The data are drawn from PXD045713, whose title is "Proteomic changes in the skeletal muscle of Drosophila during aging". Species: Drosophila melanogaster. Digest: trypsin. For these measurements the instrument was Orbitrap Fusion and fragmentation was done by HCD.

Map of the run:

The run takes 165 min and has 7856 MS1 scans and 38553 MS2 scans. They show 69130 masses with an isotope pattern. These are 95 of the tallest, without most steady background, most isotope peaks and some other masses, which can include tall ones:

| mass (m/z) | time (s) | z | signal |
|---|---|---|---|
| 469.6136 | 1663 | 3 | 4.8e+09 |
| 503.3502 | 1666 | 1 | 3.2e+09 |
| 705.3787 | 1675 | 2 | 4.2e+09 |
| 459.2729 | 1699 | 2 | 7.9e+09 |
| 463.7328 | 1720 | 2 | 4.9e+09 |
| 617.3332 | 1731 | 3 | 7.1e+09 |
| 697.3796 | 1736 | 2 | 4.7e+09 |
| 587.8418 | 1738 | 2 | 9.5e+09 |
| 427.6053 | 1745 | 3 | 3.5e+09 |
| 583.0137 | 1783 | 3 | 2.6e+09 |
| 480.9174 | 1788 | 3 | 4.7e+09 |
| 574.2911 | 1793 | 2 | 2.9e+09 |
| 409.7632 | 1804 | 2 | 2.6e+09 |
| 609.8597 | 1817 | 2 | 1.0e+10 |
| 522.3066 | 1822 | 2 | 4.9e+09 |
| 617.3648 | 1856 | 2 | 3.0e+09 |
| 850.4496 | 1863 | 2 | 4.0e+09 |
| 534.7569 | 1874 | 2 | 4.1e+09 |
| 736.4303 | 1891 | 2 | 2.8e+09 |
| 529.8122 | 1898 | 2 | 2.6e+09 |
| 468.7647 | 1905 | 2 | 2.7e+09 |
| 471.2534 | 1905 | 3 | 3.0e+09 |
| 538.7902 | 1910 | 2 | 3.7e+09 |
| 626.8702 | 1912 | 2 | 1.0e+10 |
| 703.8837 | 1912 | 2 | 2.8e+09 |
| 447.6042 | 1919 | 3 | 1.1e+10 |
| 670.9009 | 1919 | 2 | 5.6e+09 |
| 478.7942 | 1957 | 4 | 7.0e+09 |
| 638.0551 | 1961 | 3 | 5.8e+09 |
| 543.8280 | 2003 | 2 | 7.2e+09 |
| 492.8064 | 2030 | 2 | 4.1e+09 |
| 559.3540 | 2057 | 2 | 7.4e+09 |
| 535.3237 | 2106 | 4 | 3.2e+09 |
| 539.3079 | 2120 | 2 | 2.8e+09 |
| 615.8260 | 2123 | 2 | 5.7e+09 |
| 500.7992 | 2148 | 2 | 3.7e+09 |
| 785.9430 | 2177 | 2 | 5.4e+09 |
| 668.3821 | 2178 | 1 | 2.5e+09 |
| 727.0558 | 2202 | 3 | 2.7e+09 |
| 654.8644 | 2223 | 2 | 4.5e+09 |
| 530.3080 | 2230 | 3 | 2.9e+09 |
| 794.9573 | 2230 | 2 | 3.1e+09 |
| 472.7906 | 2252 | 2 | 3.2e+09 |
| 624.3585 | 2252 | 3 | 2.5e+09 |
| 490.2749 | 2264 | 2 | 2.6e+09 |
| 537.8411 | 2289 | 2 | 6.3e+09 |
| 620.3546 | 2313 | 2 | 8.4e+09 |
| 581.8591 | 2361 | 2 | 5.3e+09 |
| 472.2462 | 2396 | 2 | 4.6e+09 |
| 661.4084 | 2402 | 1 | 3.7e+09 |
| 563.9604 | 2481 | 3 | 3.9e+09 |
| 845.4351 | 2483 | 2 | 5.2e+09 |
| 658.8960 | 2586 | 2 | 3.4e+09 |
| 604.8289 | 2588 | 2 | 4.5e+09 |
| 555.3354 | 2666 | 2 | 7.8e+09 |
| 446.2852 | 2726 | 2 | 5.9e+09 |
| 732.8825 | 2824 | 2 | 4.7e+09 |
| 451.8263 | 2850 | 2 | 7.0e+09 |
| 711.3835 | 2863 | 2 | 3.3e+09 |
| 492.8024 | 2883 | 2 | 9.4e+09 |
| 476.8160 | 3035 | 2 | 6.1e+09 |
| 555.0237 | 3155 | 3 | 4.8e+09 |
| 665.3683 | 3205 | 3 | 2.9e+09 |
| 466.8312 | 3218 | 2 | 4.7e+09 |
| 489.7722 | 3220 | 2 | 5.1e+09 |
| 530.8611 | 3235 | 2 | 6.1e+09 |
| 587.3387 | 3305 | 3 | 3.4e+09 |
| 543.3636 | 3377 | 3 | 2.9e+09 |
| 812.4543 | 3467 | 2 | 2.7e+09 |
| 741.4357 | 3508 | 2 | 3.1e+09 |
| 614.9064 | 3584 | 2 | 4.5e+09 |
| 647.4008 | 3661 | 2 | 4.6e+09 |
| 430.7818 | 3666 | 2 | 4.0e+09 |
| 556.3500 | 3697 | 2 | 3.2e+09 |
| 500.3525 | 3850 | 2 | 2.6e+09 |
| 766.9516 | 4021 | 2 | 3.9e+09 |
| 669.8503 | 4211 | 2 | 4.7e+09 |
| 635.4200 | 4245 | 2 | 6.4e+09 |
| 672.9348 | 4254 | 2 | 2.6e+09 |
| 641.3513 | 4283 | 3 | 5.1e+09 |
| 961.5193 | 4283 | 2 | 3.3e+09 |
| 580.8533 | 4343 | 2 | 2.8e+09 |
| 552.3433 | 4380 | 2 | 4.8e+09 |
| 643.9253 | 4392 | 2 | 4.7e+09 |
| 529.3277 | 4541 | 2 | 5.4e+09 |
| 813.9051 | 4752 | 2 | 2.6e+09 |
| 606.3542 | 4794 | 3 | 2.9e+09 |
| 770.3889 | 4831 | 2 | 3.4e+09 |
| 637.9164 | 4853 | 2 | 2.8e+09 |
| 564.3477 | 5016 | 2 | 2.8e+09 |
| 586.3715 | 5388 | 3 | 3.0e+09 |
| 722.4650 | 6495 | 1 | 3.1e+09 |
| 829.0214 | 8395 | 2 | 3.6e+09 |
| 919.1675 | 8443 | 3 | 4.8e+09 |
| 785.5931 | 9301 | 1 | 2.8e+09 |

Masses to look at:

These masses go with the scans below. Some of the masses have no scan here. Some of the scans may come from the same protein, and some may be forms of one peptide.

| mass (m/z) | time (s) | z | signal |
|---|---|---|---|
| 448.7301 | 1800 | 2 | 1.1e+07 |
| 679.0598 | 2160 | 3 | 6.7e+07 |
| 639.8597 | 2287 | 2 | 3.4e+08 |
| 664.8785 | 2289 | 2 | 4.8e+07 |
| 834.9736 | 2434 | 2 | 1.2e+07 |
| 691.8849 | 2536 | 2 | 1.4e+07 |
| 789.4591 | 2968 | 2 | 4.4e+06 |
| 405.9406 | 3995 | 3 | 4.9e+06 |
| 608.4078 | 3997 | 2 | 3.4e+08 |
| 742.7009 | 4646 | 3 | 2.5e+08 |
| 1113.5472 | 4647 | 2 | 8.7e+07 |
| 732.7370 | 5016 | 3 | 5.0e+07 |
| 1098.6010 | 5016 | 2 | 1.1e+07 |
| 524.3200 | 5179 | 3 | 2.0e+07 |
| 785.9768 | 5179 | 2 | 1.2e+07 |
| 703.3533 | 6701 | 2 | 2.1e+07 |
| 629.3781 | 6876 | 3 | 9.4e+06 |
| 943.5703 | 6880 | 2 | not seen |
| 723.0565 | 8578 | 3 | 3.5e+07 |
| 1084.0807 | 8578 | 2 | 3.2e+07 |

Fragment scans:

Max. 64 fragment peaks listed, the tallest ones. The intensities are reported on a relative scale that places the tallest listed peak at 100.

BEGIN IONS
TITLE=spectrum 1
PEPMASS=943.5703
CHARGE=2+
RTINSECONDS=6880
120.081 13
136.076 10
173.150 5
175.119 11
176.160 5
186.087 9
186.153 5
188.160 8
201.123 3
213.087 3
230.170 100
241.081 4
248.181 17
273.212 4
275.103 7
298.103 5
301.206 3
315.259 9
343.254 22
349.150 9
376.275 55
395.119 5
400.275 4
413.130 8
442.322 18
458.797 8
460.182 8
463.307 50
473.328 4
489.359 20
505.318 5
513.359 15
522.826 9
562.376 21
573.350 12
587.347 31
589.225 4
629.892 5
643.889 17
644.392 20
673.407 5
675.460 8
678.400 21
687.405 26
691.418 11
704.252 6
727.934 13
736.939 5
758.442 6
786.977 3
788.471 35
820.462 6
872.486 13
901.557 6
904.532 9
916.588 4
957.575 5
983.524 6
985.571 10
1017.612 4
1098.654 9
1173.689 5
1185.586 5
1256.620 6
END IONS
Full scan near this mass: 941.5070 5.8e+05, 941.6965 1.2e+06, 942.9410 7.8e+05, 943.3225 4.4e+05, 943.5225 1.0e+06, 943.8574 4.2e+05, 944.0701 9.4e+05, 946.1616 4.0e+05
Interpreted peaks:
m/z 376.275: y(1) +K(+229.16)
m/z 489.359: y(2) +I
m/z 691.418: y(4) +SD
m/z 788.471: y(5) +P
m/z 901.557: y(6) +L
m/z 343.254: b(1) +(+229.16)-L
m/z 442.322: b(2) +V
m/z 513.359: b(3) +A
m/z 758.442: b(5) +MN
m/z 872.486: b(6) +N
m/z 985.571: b(7) +L
m/z 1098.654: b(8) +L
m/z 673.407: y(4)-H2O
m/z 315.259: a(1)
m/z 957.575: a(7)
m/z 230.170: tag ion
ID: (+229.16)-LVAMNNLLPSDIK(+229.16)
Chance of being right: 90%
Source protein: Phosphatidylinositol 4-phosphate 5-kinase type-1 sktl (sktl, Q9W2R3)

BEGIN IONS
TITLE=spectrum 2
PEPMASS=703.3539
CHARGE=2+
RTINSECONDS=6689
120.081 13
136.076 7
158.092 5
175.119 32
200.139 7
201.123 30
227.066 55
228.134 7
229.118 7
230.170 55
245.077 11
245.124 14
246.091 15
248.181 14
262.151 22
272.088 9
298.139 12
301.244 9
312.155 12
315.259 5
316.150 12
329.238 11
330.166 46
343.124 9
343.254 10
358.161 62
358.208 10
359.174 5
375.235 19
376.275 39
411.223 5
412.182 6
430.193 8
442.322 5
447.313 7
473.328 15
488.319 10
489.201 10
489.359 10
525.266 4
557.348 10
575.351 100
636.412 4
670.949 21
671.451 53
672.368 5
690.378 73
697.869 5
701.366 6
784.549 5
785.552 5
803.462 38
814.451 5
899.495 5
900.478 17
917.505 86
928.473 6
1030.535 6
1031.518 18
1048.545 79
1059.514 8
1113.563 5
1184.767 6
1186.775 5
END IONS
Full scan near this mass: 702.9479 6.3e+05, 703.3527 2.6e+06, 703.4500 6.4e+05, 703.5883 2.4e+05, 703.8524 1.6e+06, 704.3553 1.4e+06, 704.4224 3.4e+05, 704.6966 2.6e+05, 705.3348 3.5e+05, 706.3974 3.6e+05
Interpreted peaks:
m/z 175.119: y(1) +R
m/z 262.151: y(2) +S
m/z 375.235: y(3) +I
m/z 488.319: y(4) +I
m/z 575.351: y(5) +S
m/z 690.378: y(6) +D
m/z 803.462: y(7) +I
m/z 917.505: y(8) +N
m/z 1048.545: y(9) +M
m/z 245.077: b(2) +(+42.01)-SD
m/z 358.161: b(3) +I
m/z 489.201: b(4) +M
m/z 158.092: y(1)-NH3
m/z 245.124: y(2)-NH3
m/z 358.208: y(3)-NH3
m/z 672.368: y(6)-H2O
m/z 899.495: y(8)-H2O
m/z 900.478: y(8)-NH3
m/z 1030.535: y(9)-H2O
m/z 1031.518: y(9)-NH3
m/z 227.066: b(2)-H2O
m/z 330.166: a(3)
m/z 200.139: int. NI-CO
m/z 201.123: int. SI
m/z 228.134: int. NI
m/z 229.118: int. DI
m/z 246.091: int. MN
m/z 298.139: int. IDS-H2O
m/z 316.150: int. IDS
m/z 359.174: int. IMN
m/z 430.193: int. NIDS
ID: (+42.01)-SDIMNIDSIISR
Chance of being right: 99%
Source protein: Serine/threonine-protein phosphatase alpha-1 isoform (Pp1alpha-96A, P48461)

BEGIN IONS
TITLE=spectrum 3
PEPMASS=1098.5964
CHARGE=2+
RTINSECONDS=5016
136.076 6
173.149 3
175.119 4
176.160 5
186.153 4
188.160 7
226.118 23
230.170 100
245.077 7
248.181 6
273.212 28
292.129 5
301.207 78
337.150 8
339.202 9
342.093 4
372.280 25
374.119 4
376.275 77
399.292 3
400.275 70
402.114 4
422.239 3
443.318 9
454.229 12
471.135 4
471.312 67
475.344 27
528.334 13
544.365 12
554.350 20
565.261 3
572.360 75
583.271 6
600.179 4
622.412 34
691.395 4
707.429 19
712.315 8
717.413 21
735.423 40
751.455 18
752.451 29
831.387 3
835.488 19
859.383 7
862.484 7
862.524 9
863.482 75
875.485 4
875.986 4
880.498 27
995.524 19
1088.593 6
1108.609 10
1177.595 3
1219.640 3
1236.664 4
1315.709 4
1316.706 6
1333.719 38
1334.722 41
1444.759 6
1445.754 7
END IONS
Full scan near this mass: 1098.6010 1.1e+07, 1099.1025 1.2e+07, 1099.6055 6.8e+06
Interpreted peaks:
m/z 376.275: y(1) +K(+229.16)
m/z 475.344: y(2) +V
m/z 622.412: y(3) +F
m/z 751.455: y(4) +E
m/z 880.498: y(5) +E
m/z 995.524: y(6) +D
m/z 1108.609: y(7) +I
m/z 1236.664: y(8) +Q
m/z 1333.719: y(9) +P
m/z 301.207: b(1) +(+229.16)-A
m/z 400.275: b(2) +V
m/z 471.312: b(3) +A
m/z 572.360: b(4) +T
m/z 735.423: b(5) +Y
m/z 863.482: b(6) +Q
m/z 1088.593: b(8) +PQ
m/z 1316.706: b(10) +ID
m/z 1445.754: b(11) +E
m/z 862.484: y(5)-H2O
m/z 1219.640: y(8)-NH3
m/z 1315.709: y(9)-H2O
m/z 1444.759: y(10)-NH3
m/z 554.350: b(4)-H2O
m/z 717.413: b(5)-H2O
m/z 273.212: a(1)
m/z 372.280: a(2)
m/z 443.318: a(3)
m/z 544.365: a(4)
m/z 707.429: a(5)
m/z 835.488: a(6)
m/z 226.118: int. QP
m/z 245.077: int. DE
m/z 292.129: int. YQ
m/z 339.202: int. PQI
m/z 374.119: int. DEE
m/z 454.229: int. PQID
m/z 583.271: int. PQIDE
m/z 712.315: int. PQIDEE
m/z 136.076: immonium Y
m/z 230.170: tag ion
m/z 1334.722: y(9) iso1
ID: (+229.16)-AVATYQPQIDEEFVK(+229.16)
Chance of being right: 99%
Source protein: RH23112p (JhI-26, Q8IGH1)

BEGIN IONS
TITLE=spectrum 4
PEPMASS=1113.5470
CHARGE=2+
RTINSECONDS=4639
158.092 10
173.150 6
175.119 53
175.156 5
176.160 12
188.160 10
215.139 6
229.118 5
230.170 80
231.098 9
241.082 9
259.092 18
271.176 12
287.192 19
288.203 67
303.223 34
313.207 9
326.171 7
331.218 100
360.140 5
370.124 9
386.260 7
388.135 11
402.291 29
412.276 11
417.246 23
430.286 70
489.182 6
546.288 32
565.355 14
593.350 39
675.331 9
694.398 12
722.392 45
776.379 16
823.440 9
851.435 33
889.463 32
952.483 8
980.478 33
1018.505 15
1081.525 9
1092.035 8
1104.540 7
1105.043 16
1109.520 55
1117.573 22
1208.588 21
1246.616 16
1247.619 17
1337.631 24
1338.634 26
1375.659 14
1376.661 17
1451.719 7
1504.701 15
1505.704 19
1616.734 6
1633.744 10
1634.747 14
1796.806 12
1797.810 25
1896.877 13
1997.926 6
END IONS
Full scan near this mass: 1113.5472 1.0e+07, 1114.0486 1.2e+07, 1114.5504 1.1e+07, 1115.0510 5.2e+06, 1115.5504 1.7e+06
Interpreted peaks:
m/z 175.119: y(1) +R
m/z 288.203: y(2) +I
m/z 417.246: y(3) +E
m/z 546.288: y(4) +E
m/z 675.331: y(5) +E
m/z 776.379: y(6) +T
m/z 889.463: y(7) +L
m/z 1018.505: y(8) +E
m/z 1117.573: y(9) +V
m/z 1246.616: y(10) +E
m/z 1375.659: y(11) +E
m/z 1504.701: y(12) +E
m/z 1633.744: y(13) +E
m/z 1796.806: y(14) +Y
m/z 331.218: b(1) +(+229.16)-T
m/z 430.286: b(2) +V
m/z 593.350: b(3) +Y
m/z 722.392: b(4) +E
m/z 851.435: b(5) +E
m/z 980.478: b(6) +E
m/z 1109.520: b(7) +E
m/z 1208.588: b(8) +V
m/z 1337.631: b(9) +E
m/z 158.092: y(1)-NH3
m/z 271.176: y(2)-NH3
m/z 412.276: b(2)-H2O
m/z 303.223: a(1)
m/z 402.291: a(2)
m/z 565.355: a(3)
m/z 694.398: a(4)
m/z 823.440: a(5)
m/z 952.483: a(6)
m/z 1081.525: a(7)
m/z 1104.540: prec-H2O++
m/z 1105.043: prec-NH3++
m/z 215.139: int. LT
m/z 229.118: int. EV
m/z 231.098: int. TE
m/z 241.082: int. EE-H2O
m/z 259.092: int. EE
m/z 360.140: int. TEE
m/z 370.124: int. EEE-H2O
m/z 388.135: int. EEE
m/z 489.182: int. TEEE
m/z 230.170: tag ion
m/z 1247.619: y(10) iso1
m/z 1338.634: b(9) iso1
m/z 1376.661: y(11) iso1
m/z 1505.704: y(12) iso1
m/z 1634.747: y(13) iso1
m/z 1797.810: y(14) iso1
ID: (+229.16)-TVYEEEEVELTEEEIR
Chance of being right: 99%
Source protein: Uncharacterized protein, isoform B (CG9480, A0A0B4LH29)

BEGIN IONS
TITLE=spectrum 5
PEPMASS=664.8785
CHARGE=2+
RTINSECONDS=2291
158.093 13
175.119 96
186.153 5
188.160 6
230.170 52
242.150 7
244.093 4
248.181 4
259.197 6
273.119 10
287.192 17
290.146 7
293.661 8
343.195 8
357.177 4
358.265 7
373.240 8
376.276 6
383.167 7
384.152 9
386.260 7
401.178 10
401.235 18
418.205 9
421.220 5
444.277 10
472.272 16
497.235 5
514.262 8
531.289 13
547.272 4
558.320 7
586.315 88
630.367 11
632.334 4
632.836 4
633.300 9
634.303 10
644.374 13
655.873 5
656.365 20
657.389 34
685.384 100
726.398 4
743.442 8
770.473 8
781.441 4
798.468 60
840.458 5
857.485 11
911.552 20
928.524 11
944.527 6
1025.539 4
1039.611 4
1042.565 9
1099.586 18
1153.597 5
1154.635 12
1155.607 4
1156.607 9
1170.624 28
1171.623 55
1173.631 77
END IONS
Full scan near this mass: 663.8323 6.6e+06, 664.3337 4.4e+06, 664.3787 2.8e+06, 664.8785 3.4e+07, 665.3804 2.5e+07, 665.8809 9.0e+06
Interpreted peaks:
m/z 175.119: y(1) +R
m/z 290.146: y(2) +D
m/z 418.205: y(3) +Q
m/z 531.289: y(4) +L
m/z 644.374: y(5) +I
m/z 743.442: y(6) +V
m/z 857.485: y(7) +N
m/z 928.524: y(8) +A
m/z 1042.565: y(9) +N
m/z 287.192: b(1) +(+229.16)-G
m/z 401.235: b(2) +N
m/z 472.272: b(3) +A
m/z 586.315: b(4) +N
m/z 685.384: b(5) +V
m/z 798.468: b(6) +I
m/z 911.552: b(7) +L
m/z 1039.611: b(8) +Q
m/z 1154.635: b(9) +D
m/z 158.093: y(1)-NH3
m/z 273.119: y(2)-NH3
m/z 401.178: y(3)-NH3
m/z 514.262: y(4)-NH3
m/z 840.458: y(7)-NH3
m/z 1025.539: y(9)-NH3
m/z 781.441: b(6)-NH3
m/z 259.197: a(1)
m/z 373.240: a(2)
m/z 444.277: a(3)
m/z 558.320: a(4)
m/z 657.389: a(5)
m/z 770.473: a(6)
m/z 655.873: prec-H2O++
m/z 656.365: prec-NH3++
m/z 242.150: int. LQ
m/z 244.093: int. QD
m/z 357.177: int. LQD
m/z 230.170: tag ion
ID: (+229.16)-GNANVILQDR
Chance of being right: 99%
Source protein: protein O-GlcNAcase (Oga, Q9VDC9)

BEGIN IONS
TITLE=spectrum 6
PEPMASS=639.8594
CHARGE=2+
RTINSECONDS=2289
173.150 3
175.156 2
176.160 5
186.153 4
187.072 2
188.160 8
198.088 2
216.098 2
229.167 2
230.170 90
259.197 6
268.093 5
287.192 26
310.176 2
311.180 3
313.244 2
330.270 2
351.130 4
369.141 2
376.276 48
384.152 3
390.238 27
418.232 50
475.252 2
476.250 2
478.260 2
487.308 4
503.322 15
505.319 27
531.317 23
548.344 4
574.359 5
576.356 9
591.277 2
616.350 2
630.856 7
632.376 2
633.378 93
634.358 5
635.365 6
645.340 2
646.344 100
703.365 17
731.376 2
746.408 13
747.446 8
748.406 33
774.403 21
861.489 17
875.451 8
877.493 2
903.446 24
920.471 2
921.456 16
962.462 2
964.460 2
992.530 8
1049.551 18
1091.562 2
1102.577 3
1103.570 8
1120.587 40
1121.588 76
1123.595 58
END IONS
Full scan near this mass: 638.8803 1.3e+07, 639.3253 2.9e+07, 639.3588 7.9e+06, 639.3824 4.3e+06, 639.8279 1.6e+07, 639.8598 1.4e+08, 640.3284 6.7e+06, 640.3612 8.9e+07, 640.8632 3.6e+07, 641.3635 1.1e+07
Interpreted peaks:
m/z 376.276: y(1) +K(+229.16)
m/z 505.319: y(2) +E
m/z 576.356: y(3) +A
m/z 633.378: y(4) +G
m/z 748.406: y(5) +D
m/z 861.489: y(6) +I
m/z 992.530: y(7) +M
m/z 287.192: b(1) +(+229.16)-G
m/z 418.232: b(2) +M
m/z 531.317: b(3) +I
m/z 646.344: b(4) +D
m/z 703.365: b(5) +G
m/z 774.403: b(6) +A
m/z 903.446: b(7) +E
m/z 487.308: y(2)-H2O
m/z 616.350: y(4)-NH3
m/z 731.376: y(5)-NH3
m/z 259.197: a(1)
m/z 390.238: a(2)
m/z 503.322: a(3)
m/z 746.408: a(6)
m/z 875.451: a(7)
m/z 630.856: prec-H2O++
m/z 230.170: tag ion
ID: (+229.16)-GMIDGAEK(+229.16)
Chance of being right: 99%
Source protein: Hypoxia up-regulated protein 1 (Grp170, O46067)

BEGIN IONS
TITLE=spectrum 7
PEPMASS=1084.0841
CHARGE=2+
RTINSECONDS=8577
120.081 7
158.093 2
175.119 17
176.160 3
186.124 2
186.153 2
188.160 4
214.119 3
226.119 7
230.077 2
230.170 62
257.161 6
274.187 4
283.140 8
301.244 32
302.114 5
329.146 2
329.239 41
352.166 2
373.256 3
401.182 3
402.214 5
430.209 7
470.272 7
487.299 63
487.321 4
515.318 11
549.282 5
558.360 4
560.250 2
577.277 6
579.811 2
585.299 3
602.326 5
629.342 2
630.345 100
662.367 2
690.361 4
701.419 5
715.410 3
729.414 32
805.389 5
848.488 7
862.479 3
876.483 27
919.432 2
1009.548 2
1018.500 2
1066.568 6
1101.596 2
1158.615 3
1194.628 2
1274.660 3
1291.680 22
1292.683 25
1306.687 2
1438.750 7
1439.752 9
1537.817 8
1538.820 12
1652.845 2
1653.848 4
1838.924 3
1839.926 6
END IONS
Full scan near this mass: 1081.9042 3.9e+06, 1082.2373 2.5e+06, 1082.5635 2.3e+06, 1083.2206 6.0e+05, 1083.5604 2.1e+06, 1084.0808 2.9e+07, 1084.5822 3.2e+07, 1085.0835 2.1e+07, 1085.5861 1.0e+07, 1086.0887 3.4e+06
Interpreted peaks:
m/z 175.119: y(1) +R
m/z 274.187: y(2) +V
m/z 373.256: y(3) +V
m/z 487.299: y(4) +N
m/z 602.326: y(5) +D
m/z 715.410: y(6) +I
m/z 862.479: y(7) +F
m/z 1009.548: y(8) +F
m/z 1066.568: y(9) +G
m/z 1194.628: y(10) +Q
m/z 1291.680: y(11) +P
m/z 1438.750: y(12) +F
m/z 1537.817: y(13) +V
m/z 1652.845: y(14) +D
m/z 1838.924: y(15) +W
m/z 329.239: b(1) +(+229.16)-V
m/z 515.318: b(2) +W
m/z 630.345: b(3) +D
m/z 729.414: b(4) +V
m/z 876.483: b(5) +F
m/z 1101.596: b(7) +PQ
m/z 1158.615: b(8) +G
m/z 158.093: y(1)-NH3
m/z 257.161: y(2)-NH3
m/z 470.272: y(4)-NH3
m/z 585.299: y(5)-NH3
m/z 1274.660: y(11)-NH3
m/z 301.244: a(1)
m/z 487.321: a(2)
m/z 701.419: a(4)
m/z 848.488: a(5)
m/z 186.124: int. NV-CO
m/z 214.119: int. NV
m/z 226.119: int. PQ
m/z 230.077: int. DN
m/z 283.140: int. PQG
m/z 302.114: int. WD
m/z 329.146: int. DNV
m/z 352.166: int. GFF
m/z 401.182: int. WDV
m/z 430.209: int. FPQG
m/z 577.277: int. PQGFF
m/z 690.361: int. PQGFFI
m/z 120.081: immonium F
m/z 230.170: tag ion
m/z 1292.683: y(11) iso1
m/z 1439.752: y(12) iso1
m/z 1538.820: y(13) iso1
m/z 1653.848: y(14) iso1
m/z 1839.926: y(15) iso1
ID: (+229.16)-VWDVFPQGFFIDNVVR
Chance of being right: 99%
Source protein: Coenzyme Q8 (Coq8, Q9VYI6)

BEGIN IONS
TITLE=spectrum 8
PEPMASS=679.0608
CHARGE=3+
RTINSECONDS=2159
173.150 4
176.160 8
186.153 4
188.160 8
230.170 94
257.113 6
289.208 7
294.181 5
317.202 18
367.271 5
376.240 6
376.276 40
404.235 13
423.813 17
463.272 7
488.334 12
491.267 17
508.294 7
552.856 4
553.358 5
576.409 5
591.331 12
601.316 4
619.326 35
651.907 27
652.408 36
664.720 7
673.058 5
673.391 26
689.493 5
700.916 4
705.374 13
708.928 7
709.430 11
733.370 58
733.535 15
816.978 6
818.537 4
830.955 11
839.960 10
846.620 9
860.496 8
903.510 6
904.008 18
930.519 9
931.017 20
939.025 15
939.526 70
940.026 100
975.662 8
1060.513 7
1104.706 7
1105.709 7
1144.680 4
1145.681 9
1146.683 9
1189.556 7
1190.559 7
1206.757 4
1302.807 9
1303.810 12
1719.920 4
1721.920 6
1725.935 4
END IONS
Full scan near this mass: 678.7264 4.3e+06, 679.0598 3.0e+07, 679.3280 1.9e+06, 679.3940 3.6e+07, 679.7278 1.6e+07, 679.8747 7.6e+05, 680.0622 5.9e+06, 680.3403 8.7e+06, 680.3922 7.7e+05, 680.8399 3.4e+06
Interpreted peaks:
m/z 376.276: y(1) +K(+229.16)
m/z 733.535: y(2) +K(+229.16)
m/z 367.271: y(2)++
m/z 846.620: y(3) +L
m/z 423.813: y(3)++
m/z 975.662: y(4) +E
m/z 488.334: y(4)++
m/z 1104.706: y(5) +E
m/z 552.856: y(5)++
m/z 1302.807: y(7) +PT
m/z 651.907: y(7)++
m/z 708.928: y(8)++ +N
m/z 317.202: b(1) +(+229.16)-S
m/z 404.235: b(2) +S
m/z 491.267: b(3) +S
m/z 619.326: b(4) +Q
m/z 733.370: b(5) +N
m/z 1060.513: b(8) +PTE
m/z 1189.556: b(9) +E
m/z 601.316: b(4)-H2O
m/z 289.208: a(1)
m/z 376.240: a(2)
m/z 463.272: a(3)
m/z 591.331: a(4)
m/z 705.374: a(5)
m/z 673.058: prec-H2O+++
m/z 673.391: prec-NH3+++
m/z 230.170: tag ion
m/z 553.358: y(5)++ iso1
m/z 652.408: y(7)++ iso1
m/z 709.430: y(8)++ iso1
m/z 1105.709: y(5) iso1
m/z 1190.559: b(9) iso1
m/z 1303.810: y(7) iso1
ID: (+229.16)-SSSQNPTEELK(+229.16)K(+229.16)
Chance of being right: 99%
Source protein: Coenzyme Q8 (Coq8, Q9VYI6)

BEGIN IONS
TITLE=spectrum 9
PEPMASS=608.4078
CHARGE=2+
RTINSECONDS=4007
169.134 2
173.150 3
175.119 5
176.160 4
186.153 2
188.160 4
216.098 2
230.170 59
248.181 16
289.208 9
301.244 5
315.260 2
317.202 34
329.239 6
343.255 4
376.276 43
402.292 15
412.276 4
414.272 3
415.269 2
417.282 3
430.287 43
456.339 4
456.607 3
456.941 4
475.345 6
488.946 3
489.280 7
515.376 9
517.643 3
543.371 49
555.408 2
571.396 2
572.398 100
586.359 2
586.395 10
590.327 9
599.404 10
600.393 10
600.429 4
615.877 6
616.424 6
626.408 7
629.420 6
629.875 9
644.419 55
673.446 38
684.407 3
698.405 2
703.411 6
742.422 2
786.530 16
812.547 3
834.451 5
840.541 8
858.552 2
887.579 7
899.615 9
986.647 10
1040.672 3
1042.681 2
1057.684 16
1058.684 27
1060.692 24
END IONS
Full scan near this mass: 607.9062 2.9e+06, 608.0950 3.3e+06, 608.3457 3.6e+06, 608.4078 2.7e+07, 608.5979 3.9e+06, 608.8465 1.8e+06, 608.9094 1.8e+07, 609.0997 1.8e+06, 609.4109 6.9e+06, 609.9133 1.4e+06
Interpreted peaks:
m/z 376.276: y(1) +K(+229.16)
m/z 475.345: y(2) +V
m/z 572.398: y(3) +P
m/z 673.446: y(4) +T
m/z 786.530: y(5) +L
m/z 899.615: y(6) +L
m/z 317.202: b(1) +(+229.16)-S
m/z 430.287: b(2) +L
m/z 543.371: b(3) +L
m/z 644.419: b(4) +T
m/z 840.541: b(6) +PV
m/z 412.276: b(2)-H2O
m/z 626.408: b(4)-H2O
m/z 289.208: a(1)
m/z 402.292: a(2)
m/z 515.376: a(3)
m/z 616.424: a(4)
m/z 812.547: a(6)
m/z 599.404: prec-H2O++
m/z 230.170: tag ion
ID: (+229.16)-SLLTPVK(+229.16)
Chance of being right: 99%
Source protein: Phosphatidylinositol 4-phosphate 5-kinase type-1 sktl (sktl, Q9W2R3)

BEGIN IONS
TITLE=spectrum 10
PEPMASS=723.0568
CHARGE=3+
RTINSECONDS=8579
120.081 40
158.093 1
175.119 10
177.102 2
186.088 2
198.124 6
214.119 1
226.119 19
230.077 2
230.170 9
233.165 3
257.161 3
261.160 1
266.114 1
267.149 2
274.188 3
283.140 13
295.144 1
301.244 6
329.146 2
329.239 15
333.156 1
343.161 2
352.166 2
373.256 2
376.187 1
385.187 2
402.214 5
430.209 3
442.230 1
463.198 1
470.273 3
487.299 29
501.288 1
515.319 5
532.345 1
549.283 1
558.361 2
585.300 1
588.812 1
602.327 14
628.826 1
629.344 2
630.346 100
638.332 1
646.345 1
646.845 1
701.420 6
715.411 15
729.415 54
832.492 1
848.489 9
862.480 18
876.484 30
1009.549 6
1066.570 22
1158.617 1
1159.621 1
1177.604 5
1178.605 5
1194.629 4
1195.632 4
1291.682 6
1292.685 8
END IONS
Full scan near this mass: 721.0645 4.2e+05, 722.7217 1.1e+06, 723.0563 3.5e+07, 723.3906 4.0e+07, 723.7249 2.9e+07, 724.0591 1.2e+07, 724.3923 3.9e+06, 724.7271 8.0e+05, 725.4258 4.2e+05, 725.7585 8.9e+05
Same neutral mass as scan 7, at another charge and at about the same time. The peaks in common include that scan's y(4), y(5), y(6), y(7), y(8), y(9), y(10) and y(11).
Interpreted peaks:
m/z 175.119: y(1) +R
m/z 274.188: y(2) +V
m/z 373.256: y(3) +V
m/z 487.299: y(4) +N
m/z 602.327: y(5) +D
m/z 715.411: y(6) +I
m/z 862.480: y(7) +F
m/z 1009.549: y(8) +F
m/z 1066.570: y(9) +G
m/z 1194.629: y(10) +Q
m/z 1291.682: y(11) +P
m/z 646.345: y(11)++
m/z 329.239: b(1) +(+229.16)-V
m/z 515.319: b(2) +W
m/z 630.346: b(3) +D
m/z 729.415: b(4) +V
m/z 876.484: b(5) +F
m/z 1158.617: b(8) +PQG
m/z 158.093: y(1)-NH3
m/z 257.161: y(2)-NH3
m/z 470.273: y(4)-NH3
m/z 585.300: y(5)-NH3
m/z 1177.604: y(10)-NH3
m/z 588.812: y(10)-H2O++
m/z 301.244: a(1)
m/z 701.420: a(4)
m/z 848.489: a(5)
m/z 186.088: int. QG
m/z 198.124: int. PQ-CO
m/z 214.119: int. NV
m/z 226.119: int. PQ
m/z 230.077: int. DN
m/z 233.165: int. FI-CO
m/z 261.160: int. FI
m/z 267.149: int. FF-CO
m/z 283.140: int. PQG
m/z 295.144: int. FF
m/z 329.146: int. DNV
m/z 333.156: int. QGF
m/z 343.161: int. IDN
m/z 352.166: int. GFF
m/z 376.187: int. FID
m/z 430.209: int. FPQG
m/z 442.230: int. IDNV
m/z 120.081: immonium F
m/z 230.170: tag ion
m/z 646.845: y(11)++ iso1
m/z 1159.621: b(8) iso1
m/z 1178.605: y(10)-NH3 iso1
m/z 1195.632: y(10) iso1
m/z 1292.685: y(11) iso1
ID: (+229.16)-VWDVFPQGFFIDNVVR
Chance of being right: 99%
Source protein: Coenzyme Q8 (Coq8, Q9VYI6)

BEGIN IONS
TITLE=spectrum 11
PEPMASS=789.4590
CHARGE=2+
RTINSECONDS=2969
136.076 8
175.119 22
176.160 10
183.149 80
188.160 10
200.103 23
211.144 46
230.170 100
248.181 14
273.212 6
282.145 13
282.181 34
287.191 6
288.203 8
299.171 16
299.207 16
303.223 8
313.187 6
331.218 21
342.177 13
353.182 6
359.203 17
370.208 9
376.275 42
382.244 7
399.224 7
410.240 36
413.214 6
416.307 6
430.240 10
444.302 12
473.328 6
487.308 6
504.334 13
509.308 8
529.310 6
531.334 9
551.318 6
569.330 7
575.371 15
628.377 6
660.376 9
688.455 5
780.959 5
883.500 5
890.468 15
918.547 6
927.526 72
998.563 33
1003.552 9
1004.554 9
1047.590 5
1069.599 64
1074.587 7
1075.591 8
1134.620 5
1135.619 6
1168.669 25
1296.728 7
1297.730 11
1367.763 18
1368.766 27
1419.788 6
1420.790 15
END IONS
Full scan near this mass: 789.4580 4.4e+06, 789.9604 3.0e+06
Interpreted peaks:
m/z 376.275: y(1) +K(+229.16)
m/z 504.334: y(2) +Q
m/z 575.371: y(3) +A
m/z 688.455: y(4) +L
m/z 918.547: y(6) +ET
m/z 1047.590: y(7) +E
m/z 1134.620: y(8) +S
m/z 331.218: b(1) +(+229.16)-T
m/z 444.302: b(2) +I
m/z 531.334: b(3) +S
m/z 660.376: b(4) +E
m/z 890.468: b(6) +ET
m/z 1003.552: b(7) +L
m/z 1074.587: b(8) +A
m/z 487.308: y(2)-NH3
m/z 303.223: a(1)
m/z 416.307: a(2)
m/z 230.170: tag ion
m/z 1004.554: b(7) iso1
m/z 1075.591: b(8) iso1
m/z 1135.619: y(8) iso1
ID: (+229.16)-TISEETLAQK(+229.16)
Chance of being right: 99%
Source protein: GH04007p (Dmel\CG8818, Q7K2X0)

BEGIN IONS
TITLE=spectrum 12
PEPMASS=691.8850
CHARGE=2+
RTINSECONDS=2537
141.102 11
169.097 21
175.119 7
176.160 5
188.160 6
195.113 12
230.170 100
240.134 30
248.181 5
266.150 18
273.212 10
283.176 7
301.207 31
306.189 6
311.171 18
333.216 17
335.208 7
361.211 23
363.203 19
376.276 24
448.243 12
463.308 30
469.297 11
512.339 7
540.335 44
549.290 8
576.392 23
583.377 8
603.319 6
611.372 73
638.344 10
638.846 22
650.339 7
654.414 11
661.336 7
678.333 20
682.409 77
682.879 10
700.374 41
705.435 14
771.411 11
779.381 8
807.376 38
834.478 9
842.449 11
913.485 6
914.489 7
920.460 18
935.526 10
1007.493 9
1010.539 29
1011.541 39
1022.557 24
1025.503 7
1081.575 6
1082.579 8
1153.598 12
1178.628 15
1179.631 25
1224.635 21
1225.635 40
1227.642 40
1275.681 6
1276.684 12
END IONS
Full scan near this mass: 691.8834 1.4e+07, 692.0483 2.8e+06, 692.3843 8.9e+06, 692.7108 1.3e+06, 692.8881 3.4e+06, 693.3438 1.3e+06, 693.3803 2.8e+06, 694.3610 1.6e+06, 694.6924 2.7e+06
Interpreted peaks:
m/z 376.276: y(1) +K(+229.16)
m/z 463.308: y(2) +S
m/z 576.392: y(3) +L
m/z 705.435: y(4) +E
m/z 834.478: y(5) +E
m/z 935.526: y(6) +T
m/z 1022.557: y(7) +S
m/z 361.211: b(1) +(+229.16)-M
m/z 448.243: b(2) +S
m/z 549.290: b(3) +T
m/z 678.333: b(4) +E
m/z 807.376: b(5) +E
m/z 920.460: b(6) +L
m/z 1007.493: b(7) +S
m/z 333.216: a(1)
m/z 650.339: a(4)
m/z 779.381: a(5)
m/z 682.879: prec-H2O++
m/z 230.170: tag ion
ID: (+229.16)-MSTEELSK(+229.16)
Chance of being right: 99%
Source protein: Paired amphipathic helix protein Sin3a (Sin3A, A0A0B4K765)

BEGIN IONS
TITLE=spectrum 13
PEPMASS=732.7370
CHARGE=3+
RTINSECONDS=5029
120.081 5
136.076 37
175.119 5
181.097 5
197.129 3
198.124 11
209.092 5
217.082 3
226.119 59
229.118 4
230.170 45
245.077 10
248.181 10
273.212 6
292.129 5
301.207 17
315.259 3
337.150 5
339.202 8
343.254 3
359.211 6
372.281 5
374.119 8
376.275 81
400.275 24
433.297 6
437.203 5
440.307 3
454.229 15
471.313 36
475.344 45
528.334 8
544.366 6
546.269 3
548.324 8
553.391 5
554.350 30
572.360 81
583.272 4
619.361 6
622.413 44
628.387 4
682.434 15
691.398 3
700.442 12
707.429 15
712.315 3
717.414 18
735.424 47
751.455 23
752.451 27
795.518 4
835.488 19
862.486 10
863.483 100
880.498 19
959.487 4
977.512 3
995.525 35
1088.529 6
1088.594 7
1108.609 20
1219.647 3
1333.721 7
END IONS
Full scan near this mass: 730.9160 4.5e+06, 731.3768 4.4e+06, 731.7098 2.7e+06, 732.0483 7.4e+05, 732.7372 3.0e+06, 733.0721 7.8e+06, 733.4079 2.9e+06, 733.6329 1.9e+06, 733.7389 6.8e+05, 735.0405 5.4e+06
Same neutral mass as scan 3, in a different charge state and at about the same time. The peaks in common include that scan's y(1), y(2), y(3), y(4), y(5), y(6), y(7) and y(9).
Interpreted peaks:
m/z 376.275: y(1) +K(+229.16)
m/z 475.344: y(2) +V
m/z 622.413: y(3) +F
m/z 751.455: y(4) +E
m/z 880.498: y(5) +E
m/z 995.525: y(6) +D
m/z 1108.609: y(7) +I
m/z 1333.721: y(9) +PQ
m/z 301.207: b(1) +(+229.16)-A
m/z 400.275: b(2) +V
m/z 471.313: b(3) +A
m/z 572.360: b(4) +T
m/z 735.424: b(5) +Y
m/z 863.483: b(6) +Q
m/z 1088.594: b(8) +PQ
m/z 862.486: y(5)-H2O
m/z 977.512: y(6)-H2O
m/z 1219.647: y(8)-NH3
m/z 554.350: b(4)-H2O
m/z 717.414: b(5)-H2O
m/z 273.212: a(1)
m/z 372.281: a(2)
m/z 544.366: a(4)
m/z 707.429: a(5)
m/z 835.488: a(6)
m/z 198.124: int. QP-CO
m/z 217.082: int. DE-CO
m/z 226.119: int. QP
m/z 229.118: int. ID
m/z 245.077: int. DE
m/z 292.129: int. YQ
m/z 339.202: int. PQI
m/z 374.119: int. DEE
m/z 454.229: int. PQID
m/z 583.272: int. PQIDE
m/z 712.315: int. PQIDEE
m/z 120.081: immonium F
m/z 136.076: immonium Y
m/z 230.170: tag ion
ID: (+229.16)-AVATYQPQIDEEFVK(+229.16)
Chance of being right: 99%
Source protein: RH23112p (JhI-26, Q8IGH1)

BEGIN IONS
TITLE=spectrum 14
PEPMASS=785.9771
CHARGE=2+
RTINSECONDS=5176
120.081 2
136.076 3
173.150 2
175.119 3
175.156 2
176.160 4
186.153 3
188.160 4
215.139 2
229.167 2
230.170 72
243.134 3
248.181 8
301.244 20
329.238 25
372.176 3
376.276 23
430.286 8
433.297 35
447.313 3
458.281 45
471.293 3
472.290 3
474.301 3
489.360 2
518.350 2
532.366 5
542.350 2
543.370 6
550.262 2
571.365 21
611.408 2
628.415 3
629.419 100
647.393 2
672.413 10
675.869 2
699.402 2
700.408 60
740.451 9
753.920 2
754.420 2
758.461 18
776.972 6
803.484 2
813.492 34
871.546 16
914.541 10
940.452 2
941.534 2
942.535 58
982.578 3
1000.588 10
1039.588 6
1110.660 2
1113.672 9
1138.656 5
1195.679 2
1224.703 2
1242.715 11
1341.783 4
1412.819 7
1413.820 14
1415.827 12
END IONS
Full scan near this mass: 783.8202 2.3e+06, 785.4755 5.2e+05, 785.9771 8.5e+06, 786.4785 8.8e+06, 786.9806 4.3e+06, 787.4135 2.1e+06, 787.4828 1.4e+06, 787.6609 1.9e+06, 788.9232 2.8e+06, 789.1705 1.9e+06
Interpreted peaks:
m/z 376.276: y(1) +K(+229.16)
m/z 433.297: y(2) +G
m/z 532.366: y(3) +V
m/z 629.419: y(4) +P
m/z 758.461: y(5) +E
m/z 871.546: y(6) +L
m/z 1000.588: y(7) +E
m/z 1113.672: y(8) +L
m/z 1242.715: y(9) +E
m/z 329.238: b(1) +(+229.16)-V
m/z 458.281: b(2) +E
m/z 571.365: b(3) +L
m/z 700.408: b(4) +E
m/z 813.492: b(5) +L
m/z 942.535: b(6) +E
m/z 1039.588: b(7) +P
m/z 1138.656: b(8) +V
m/z 1195.679: b(9) +G
m/z 611.408: y(4)-H2O
m/z 740.451: y(5)-H2O
m/z 982.578: y(7)-H2O
m/z 1224.703: y(9)-H2O
m/z 301.244: a(1)
m/z 430.286: a(2)
m/z 543.370: a(3)
m/z 672.413: a(4)
m/z 914.541: a(6)
m/z 1110.660: a(8)
m/z 776.972: prec-H2O++
m/z 215.139: int. EL-CO
m/z 243.134: int. EL
m/z 372.176: int. ELE
m/z 230.170: tag ion
ID: (+229.16)-VELELEPVGK(+229.16)
Chance of being right: 99%
Source protein: Phosphatidylinositol 4-phosphate 5-kinase type-1 sktl (sktl, Q9W2R3)

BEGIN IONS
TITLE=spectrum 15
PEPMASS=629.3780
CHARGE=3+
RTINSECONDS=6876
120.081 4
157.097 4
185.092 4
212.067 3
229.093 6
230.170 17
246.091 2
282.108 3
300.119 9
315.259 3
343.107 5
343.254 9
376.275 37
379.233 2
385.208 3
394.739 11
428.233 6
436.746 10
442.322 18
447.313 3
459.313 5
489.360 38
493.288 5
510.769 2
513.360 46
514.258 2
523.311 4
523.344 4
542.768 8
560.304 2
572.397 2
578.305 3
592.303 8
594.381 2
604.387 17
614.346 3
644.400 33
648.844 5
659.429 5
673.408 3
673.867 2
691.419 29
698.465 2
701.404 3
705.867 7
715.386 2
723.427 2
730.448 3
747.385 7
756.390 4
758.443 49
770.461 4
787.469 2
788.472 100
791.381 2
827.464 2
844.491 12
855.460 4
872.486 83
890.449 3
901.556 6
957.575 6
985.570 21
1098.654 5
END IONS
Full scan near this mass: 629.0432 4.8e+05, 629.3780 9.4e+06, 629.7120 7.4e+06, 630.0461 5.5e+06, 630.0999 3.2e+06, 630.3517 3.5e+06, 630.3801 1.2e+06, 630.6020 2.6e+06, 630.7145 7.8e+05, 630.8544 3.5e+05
Same neutral mass as scan 1, at another charge and at about the same time. The peaks in common include that scan's b(6), b(7), b(8), y(1), y(2), y(4), y(5) and y(6).
Interpreted peaks:
m/z 376.275: y(1) +K(+229.16)
m/z 489.360: y(2) +I
m/z 604.387: y(3) +D
m/z 691.419: y(4) +S
m/z 788.472: y(5) +P
m/z 394.739: y(5)++
m/z 901.556: y(6) +L
m/z 343.254: b(1) +(+229.16)-L
m/z 442.322: b(2) +V
m/z 513.360: b(3) +A
m/z 644.400: b(4) +M
m/z 758.443: b(5) +N
m/z 872.486: b(6) +N
m/z 985.570: b(7) +L
m/z 1098.654: b(8) +L
m/z 673.408: y(4)-H2O
m/z 770.461: y(5)-H2O
m/z 855.460: b(6)-NH3
m/z 315.259: a(1)
m/z 730.448: a(5)
m/z 844.491: a(6)
m/z 957.575: a(7)
m/z 157.097: int. PS-CO
m/z 185.092: int. PS
m/z 229.093: int. NN
m/z 246.091: int. MN
m/z 282.108: int. PSD-H2O
m/z 300.119: int. PSD
m/z 230.170: tag ion
ID: (+229.16)-LVAMNNLLPSDIK(+229.16)
Chance of being right: 99%
Source protein: Phosphatidylinositol 4-phosphate 5-kinase type-1 sktl (sktl, Q9W2R3)

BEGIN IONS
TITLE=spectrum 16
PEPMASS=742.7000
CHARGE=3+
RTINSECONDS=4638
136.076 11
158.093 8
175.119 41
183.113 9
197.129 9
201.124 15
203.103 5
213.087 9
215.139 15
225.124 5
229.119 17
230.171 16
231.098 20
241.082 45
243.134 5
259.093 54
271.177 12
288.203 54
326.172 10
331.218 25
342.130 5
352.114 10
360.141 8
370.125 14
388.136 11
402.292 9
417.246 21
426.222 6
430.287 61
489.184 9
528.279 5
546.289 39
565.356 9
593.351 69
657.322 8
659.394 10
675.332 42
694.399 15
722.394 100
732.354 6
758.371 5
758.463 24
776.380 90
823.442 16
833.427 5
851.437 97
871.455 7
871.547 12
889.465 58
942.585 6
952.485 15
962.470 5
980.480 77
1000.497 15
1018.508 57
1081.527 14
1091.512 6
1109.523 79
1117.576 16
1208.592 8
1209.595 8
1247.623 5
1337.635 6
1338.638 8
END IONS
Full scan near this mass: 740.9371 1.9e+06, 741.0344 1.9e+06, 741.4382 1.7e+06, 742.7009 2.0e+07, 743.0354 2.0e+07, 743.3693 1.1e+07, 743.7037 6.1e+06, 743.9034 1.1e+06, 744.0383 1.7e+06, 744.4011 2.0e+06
Same neutral mass as scan 4, at another charge and at about the same time. Shared peaks include scan 4's y(2), y(3), y(4), y(5), y(6), y(7), y(8) and y(9).
Interpreted peaks:
m/z 175.119: y(1) +R
m/z 288.203: y(2) +I
m/z 417.246: y(3) +E
m/z 546.289: y(4) +E
m/z 675.332: y(5) +E
m/z 776.380: y(6) +T
m/z 889.465: y(7) +L
m/z 1018.508: y(8) +E
m/z 1117.576: y(9) +V
m/z 331.218: b(1) +(+229.16)-T
m/z 430.287: b(2) +V
m/z 593.351: b(3) +Y
m/z 722.394: b(4) +E
m/z 851.437: b(5) +E
m/z 980.480: b(6) +E
m/z 1109.523: b(7) +E
m/z 1208.592: b(8) +V
m/z 1337.635: b(9) +E
m/z 158.093: y(1)-NH3
m/z 271.177: y(2)-NH3
m/z 528.279: y(4)-H2O
m/z 657.322: y(5)-H2O
m/z 758.371: y(6)-H2O
m/z 871.455: y(7)-H2O
m/z 1000.497: y(8)-H2O
m/z 833.427: b(5)-H2O
m/z 962.470: b(6)-H2O
m/z 1091.512: b(7)-H2O
m/z 402.292: a(2)
m/z 565.356: a(3)
m/z 694.399: a(4)
m/z 823.442: a(5)
m/z 952.485: a(6)
m/z 1081.527: a(7)
m/z 197.129: int. LT-H2O
m/z 201.124: int. EV-CO
m/z 203.103: int. TE-CO
m/z 213.087: int. TE-H2O
m/z 215.139: int. LT
m/z 225.124: int. EL-H2O
m/z 229.119: int. EV
m/z 231.098: int. TE
m/z 241.082: int. EE-H2O
m/z 243.134: int. EL
m/z 259.093: int. EE
m/z 342.130: int. TEE-H2O
m/z 360.141: int. TEE
m/z 370.125: int. EEE-H2O
m/z 388.136: int. EEE
m/z 489.184: int. TEEE
m/z 136.076: immonium Y
m/z 230.171: tag ion
m/z 1209.595: b(8) iso1
m/z 1338.638: b(9) iso1
ID: (+229.16)-TVYEEEEVELTEEEIR
Chance of being right: 99%
Source protein: Uncharacterized protein, isoform B (CG9480, A0A0B4LH29)

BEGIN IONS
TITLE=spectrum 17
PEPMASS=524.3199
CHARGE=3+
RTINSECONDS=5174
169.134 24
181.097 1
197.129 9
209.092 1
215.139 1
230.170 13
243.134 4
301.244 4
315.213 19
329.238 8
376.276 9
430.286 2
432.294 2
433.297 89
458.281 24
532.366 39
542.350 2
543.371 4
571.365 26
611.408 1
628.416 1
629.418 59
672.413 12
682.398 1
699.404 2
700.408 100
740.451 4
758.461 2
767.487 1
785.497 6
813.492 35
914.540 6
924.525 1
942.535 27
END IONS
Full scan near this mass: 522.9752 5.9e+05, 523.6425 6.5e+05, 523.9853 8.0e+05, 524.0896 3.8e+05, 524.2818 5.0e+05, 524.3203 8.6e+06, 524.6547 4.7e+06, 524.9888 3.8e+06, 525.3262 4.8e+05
The same neutral mass as scan 14, in a different charge state and at about the same time. The peaks in common include scan 14's b(4), b(5), b(6), y(1), y(2), y(3), y(4) and y(5).
Interpreted peaks:
m/z 376.276: y(1) +K(+229.16)
m/z 433.297: y(2) +G
m/z 532.366: y(3) +V
m/z 629.418: y(4) +P
m/z 315.213: y(4)++
m/z 758.461: y(5) +E
m/z 329.238: b(1) +(+229.16)-V
m/z 458.281: b(2) +E
m/z 571.365: b(3) +L
m/z 700.408: b(4) +E
m/z 813.492: b(5) +L
m/z 942.535: b(6) +E
m/z 611.408: y(4)-H2O
m/z 740.451: y(5)-H2O
m/z 682.398: b(4)-H2O
m/z 924.525: b(6)-H2O
m/z 301.244: a(1)
m/z 430.286: a(2)
m/z 543.371: a(3)
m/z 672.413: a(4)
m/z 785.497: a(5)
m/z 914.540: a(6)
m/z 169.134: int. PV-CO
m/z 197.129: int. PV
m/z 215.139: int. EL-CO
m/z 243.134: int. EL
m/z 230.170: tag ion
ID: (+229.16)-VELELEPVGK(+229.16)
Chance of being right: 99%
Source protein: Phosphatidylinositol 4-phosphate 5-kinase type-1 sktl (sktl, Q9W2R3)

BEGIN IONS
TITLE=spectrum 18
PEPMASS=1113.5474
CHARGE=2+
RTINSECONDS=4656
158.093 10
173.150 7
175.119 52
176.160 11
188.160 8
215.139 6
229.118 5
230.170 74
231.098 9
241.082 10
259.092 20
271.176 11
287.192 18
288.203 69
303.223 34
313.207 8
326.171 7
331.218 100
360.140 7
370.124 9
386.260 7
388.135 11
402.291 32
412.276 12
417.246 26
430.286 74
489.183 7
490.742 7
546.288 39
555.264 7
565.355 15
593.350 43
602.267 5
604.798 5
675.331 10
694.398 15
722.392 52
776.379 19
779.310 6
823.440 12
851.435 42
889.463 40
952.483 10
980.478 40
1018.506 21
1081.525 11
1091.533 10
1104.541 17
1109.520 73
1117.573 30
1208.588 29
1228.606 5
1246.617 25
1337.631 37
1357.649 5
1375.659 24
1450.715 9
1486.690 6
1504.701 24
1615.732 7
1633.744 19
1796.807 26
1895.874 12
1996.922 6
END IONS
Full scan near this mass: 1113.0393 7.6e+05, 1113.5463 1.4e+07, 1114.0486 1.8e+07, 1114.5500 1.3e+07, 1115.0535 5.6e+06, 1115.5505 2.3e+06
The same precursor as scan 4 and at about the same time. Recurring here: that scan's y(7), y(8), y(9), y(10), y(11), y(12), y(13) and y(14).
Interpreted peaks:
m/z 175.119: y(1) +R
m/z 288.203: y(2) +I
m/z 417.246: y(3) +E
m/z 546.288: y(4) +E
m/z 675.331: y(5) +E
m/z 776.379: y(6) +T
m/z 889.463: y(7) +L
m/z 1018.506: y(8) +E
m/z 1117.573: y(9) +V
m/z 1246.617: y(10) +E
m/z 1375.659: y(11) +E
m/z 1504.701: y(12) +E
m/z 1633.744: y(13) +E
m/z 1796.807: y(14) +Y
m/z 1895.874: y(15) +V
m/z 331.218: b(1) +(+229.16)-T
m/z 430.286: b(2) +V
m/z 593.350: b(3) +Y
m/z 722.392: b(4) +E
m/z 851.435: b(5) +E
m/z 980.478: b(6) +E
m/z 1109.520: b(7) +E
m/z 1208.588: b(8) +V
m/z 1337.631: b(9) +E
m/z 1450.715: b(10) +L
m/z 158.093: y(1)-NH3
m/z 271.176: y(2)-NH3
m/z 1228.606: y(10)-H2O
m/z 1357.649: y(11)-H2O
m/z 1486.690: y(12)-H2O
m/z 1615.732: y(13)-H2O
m/z 412.276: b(2)-H2O
m/z 303.223: a(1)
m/z 402.291: a(2)
m/z 565.355: a(3)
m/z 694.398: a(4)
m/z 823.440: a(5)
m/z 952.483: a(6)
m/z 1081.525: a(7)
m/z 1104.541: prec-H2O++
m/z 215.139: int. LT
m/z 229.118: int. EV
m/z 231.098: int. TE
m/z 241.082: int. EE-H2O
m/z 259.092: int. EE
m/z 360.140: int. TEE
m/z 370.124: int. EEE-H2O
m/z 388.135: int. EEE
m/z 489.183: int. TEEE
m/z 230.170: tag ion
ID: (+229.16)-TVYEEEEVELTEEEIR
Chance of being right: 99%
Source protein: Uncharacterized protein, isoform B (CG9480, A0A0B4LH29)

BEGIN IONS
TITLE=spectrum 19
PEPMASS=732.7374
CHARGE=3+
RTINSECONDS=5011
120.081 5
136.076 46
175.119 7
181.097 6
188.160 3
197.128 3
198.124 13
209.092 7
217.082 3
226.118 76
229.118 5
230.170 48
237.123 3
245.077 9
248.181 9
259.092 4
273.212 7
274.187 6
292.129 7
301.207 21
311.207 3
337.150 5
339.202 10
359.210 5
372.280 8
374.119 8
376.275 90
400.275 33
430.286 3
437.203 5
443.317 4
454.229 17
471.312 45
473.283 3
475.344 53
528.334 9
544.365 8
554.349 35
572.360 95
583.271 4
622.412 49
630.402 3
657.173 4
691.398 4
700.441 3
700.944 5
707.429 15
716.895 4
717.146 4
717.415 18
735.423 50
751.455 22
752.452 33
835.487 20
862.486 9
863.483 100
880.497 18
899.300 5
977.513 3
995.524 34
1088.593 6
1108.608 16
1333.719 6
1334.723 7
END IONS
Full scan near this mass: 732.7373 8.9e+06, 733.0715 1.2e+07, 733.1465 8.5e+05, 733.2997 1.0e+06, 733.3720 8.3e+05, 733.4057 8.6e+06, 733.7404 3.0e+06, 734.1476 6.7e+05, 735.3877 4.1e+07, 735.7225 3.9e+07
The same precursor as scan 13 and at about the same time. Recurring here: that scan's y(1), y(2), y(3), y(4), y(5), y(6), y(7) and y(9).
Interpreted peaks:
m/z 376.275: y(1) +K(+229.16)
m/z 475.344: y(2) +V
m/z 622.412: y(3) +F
m/z 751.455: y(4) +E
m/z 880.497: y(5) +E
m/z 995.524: y(6) +D
m/z 1108.608: y(7) +I
m/z 1333.719: y(9) +PQ
m/z 301.207: b(1) +(+229.16)-A
m/z 400.275: b(2) +V
m/z 471.312: b(3) +A
m/z 572.360: b(4) +T
m/z 735.423: b(5) +Y
m/z 863.483: b(6) +Q
m/z 1088.593: b(8) +PQ
m/z 862.486: y(5)-H2O
m/z 977.513: y(6)-H2O
m/z 554.349: b(4)-H2O
m/z 717.415: b(5)-H2O
m/z 273.212: a(1)
m/z 372.280: a(2)
m/z 443.317: a(3)
m/z 544.365: a(4)
m/z 707.429: a(5)
m/z 835.487: a(6)
m/z 198.124: int. QP-CO
m/z 217.082: int. DE-CO
m/z 226.118: int. QP
m/z 229.118: int. ID
m/z 245.077: int. DE
m/z 259.092: int. EE
m/z 292.129: int. YQ
m/z 339.202: int. PQI
m/z 374.119: int. DEE
m/z 454.229: int. PQID
m/z 583.271: int. PQIDE
m/z 120.081: immonium F
m/z 136.076: immonium Y
m/z 230.170: tag ion
m/z 1334.723: y(9) iso1
ID: (+229.16)-AVATYQPQIDEEFVK(+229.16)
Chance of being right: 99%
Source protein: RH23112p (JhI-26, Q8IGH1)

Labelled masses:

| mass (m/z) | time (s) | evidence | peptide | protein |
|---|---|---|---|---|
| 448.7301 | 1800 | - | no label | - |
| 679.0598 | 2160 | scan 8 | (+229.16)-SSSQNPTEELK(+229.16)K(+229.16) | Coq8 |
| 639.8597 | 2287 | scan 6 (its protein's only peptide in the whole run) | (+229.16)-GMIDGAEK(+229.16) | Grp170 (rests on one peptide) |
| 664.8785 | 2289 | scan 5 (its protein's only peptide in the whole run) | (+229.16)-GNANVILQDR | Oga (rests on one peptide) |
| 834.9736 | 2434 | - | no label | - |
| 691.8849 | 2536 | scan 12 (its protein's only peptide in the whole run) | (+229.16)-MSTEELSK(+229.16) | Sin3A (rests on one peptide) |
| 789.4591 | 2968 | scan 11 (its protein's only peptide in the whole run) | (+229.16)-TISEETLAQK(+229.16) | GH04007p (Q7K2X0) (rests on one peptide) |
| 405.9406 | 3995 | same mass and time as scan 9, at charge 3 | (+229.16)-SLLTPVK(+229.16) | sktl |
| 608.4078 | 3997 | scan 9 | (+229.16)-SLLTPVK(+229.16) | sktl |
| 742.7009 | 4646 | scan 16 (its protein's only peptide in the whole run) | (+229.16)-TVYEEEEVELTEEEIR | Uncharacterized protein, isoform B (A0A0B4LH29) (rests on one peptide) |
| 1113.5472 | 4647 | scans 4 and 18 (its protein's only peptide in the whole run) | (+229.16)-TVYEEEEVELTEEEIR | Uncharacterized protein, isoform B (A0A0B4LH29) (rests on one peptide) |
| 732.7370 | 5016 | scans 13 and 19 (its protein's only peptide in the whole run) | (+229.16)-AVATYQPQIDEEFVK(+229.16) | JhI-26 (rests on one peptide) |
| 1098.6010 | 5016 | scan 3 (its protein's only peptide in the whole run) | (+229.16)-AVATYQPQIDEEFVK(+229.16) | JhI-26 (rests on one peptide) |
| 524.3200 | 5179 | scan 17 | (+229.16)-VELELEPVGK(+229.16) | sktl |
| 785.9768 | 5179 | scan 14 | (+229.16)-VELELEPVGK(+229.16) | sktl |
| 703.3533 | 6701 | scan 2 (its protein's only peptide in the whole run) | (+42.01)-SDIMNIDSIISR | Pp1alpha-96A (rests on one peptide) |
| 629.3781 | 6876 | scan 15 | (+229.16)-LVAMNNLLPSDIK(+229.16) | sktl |
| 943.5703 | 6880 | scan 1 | (+229.16)-LVAMNNLLPSDIK(+229.16) | sktl |
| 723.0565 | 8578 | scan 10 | (+229.16)-VWDVFPQGFFIDNVVR | Coq8 |
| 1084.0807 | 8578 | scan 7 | (+229.16)-VWDVFPQGFFIDNVVR | Coq8 |

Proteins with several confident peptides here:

- Scans 1, 9, 14, 15 and 17: 3 peptides of Phosphatidylinositol 4-phosphate 5-kinase type-1 sktl (sktl, Q9W2R3). These scans cover residues 5-14, 41-47 and 315-327 of its 792 residues.
- Scans 7, 8 and 10: 2 peptides of Coenzyme Q8 (Coq8, Q9VYI6). These scans cover residues 56-67 and 399-414 of its 661 residues.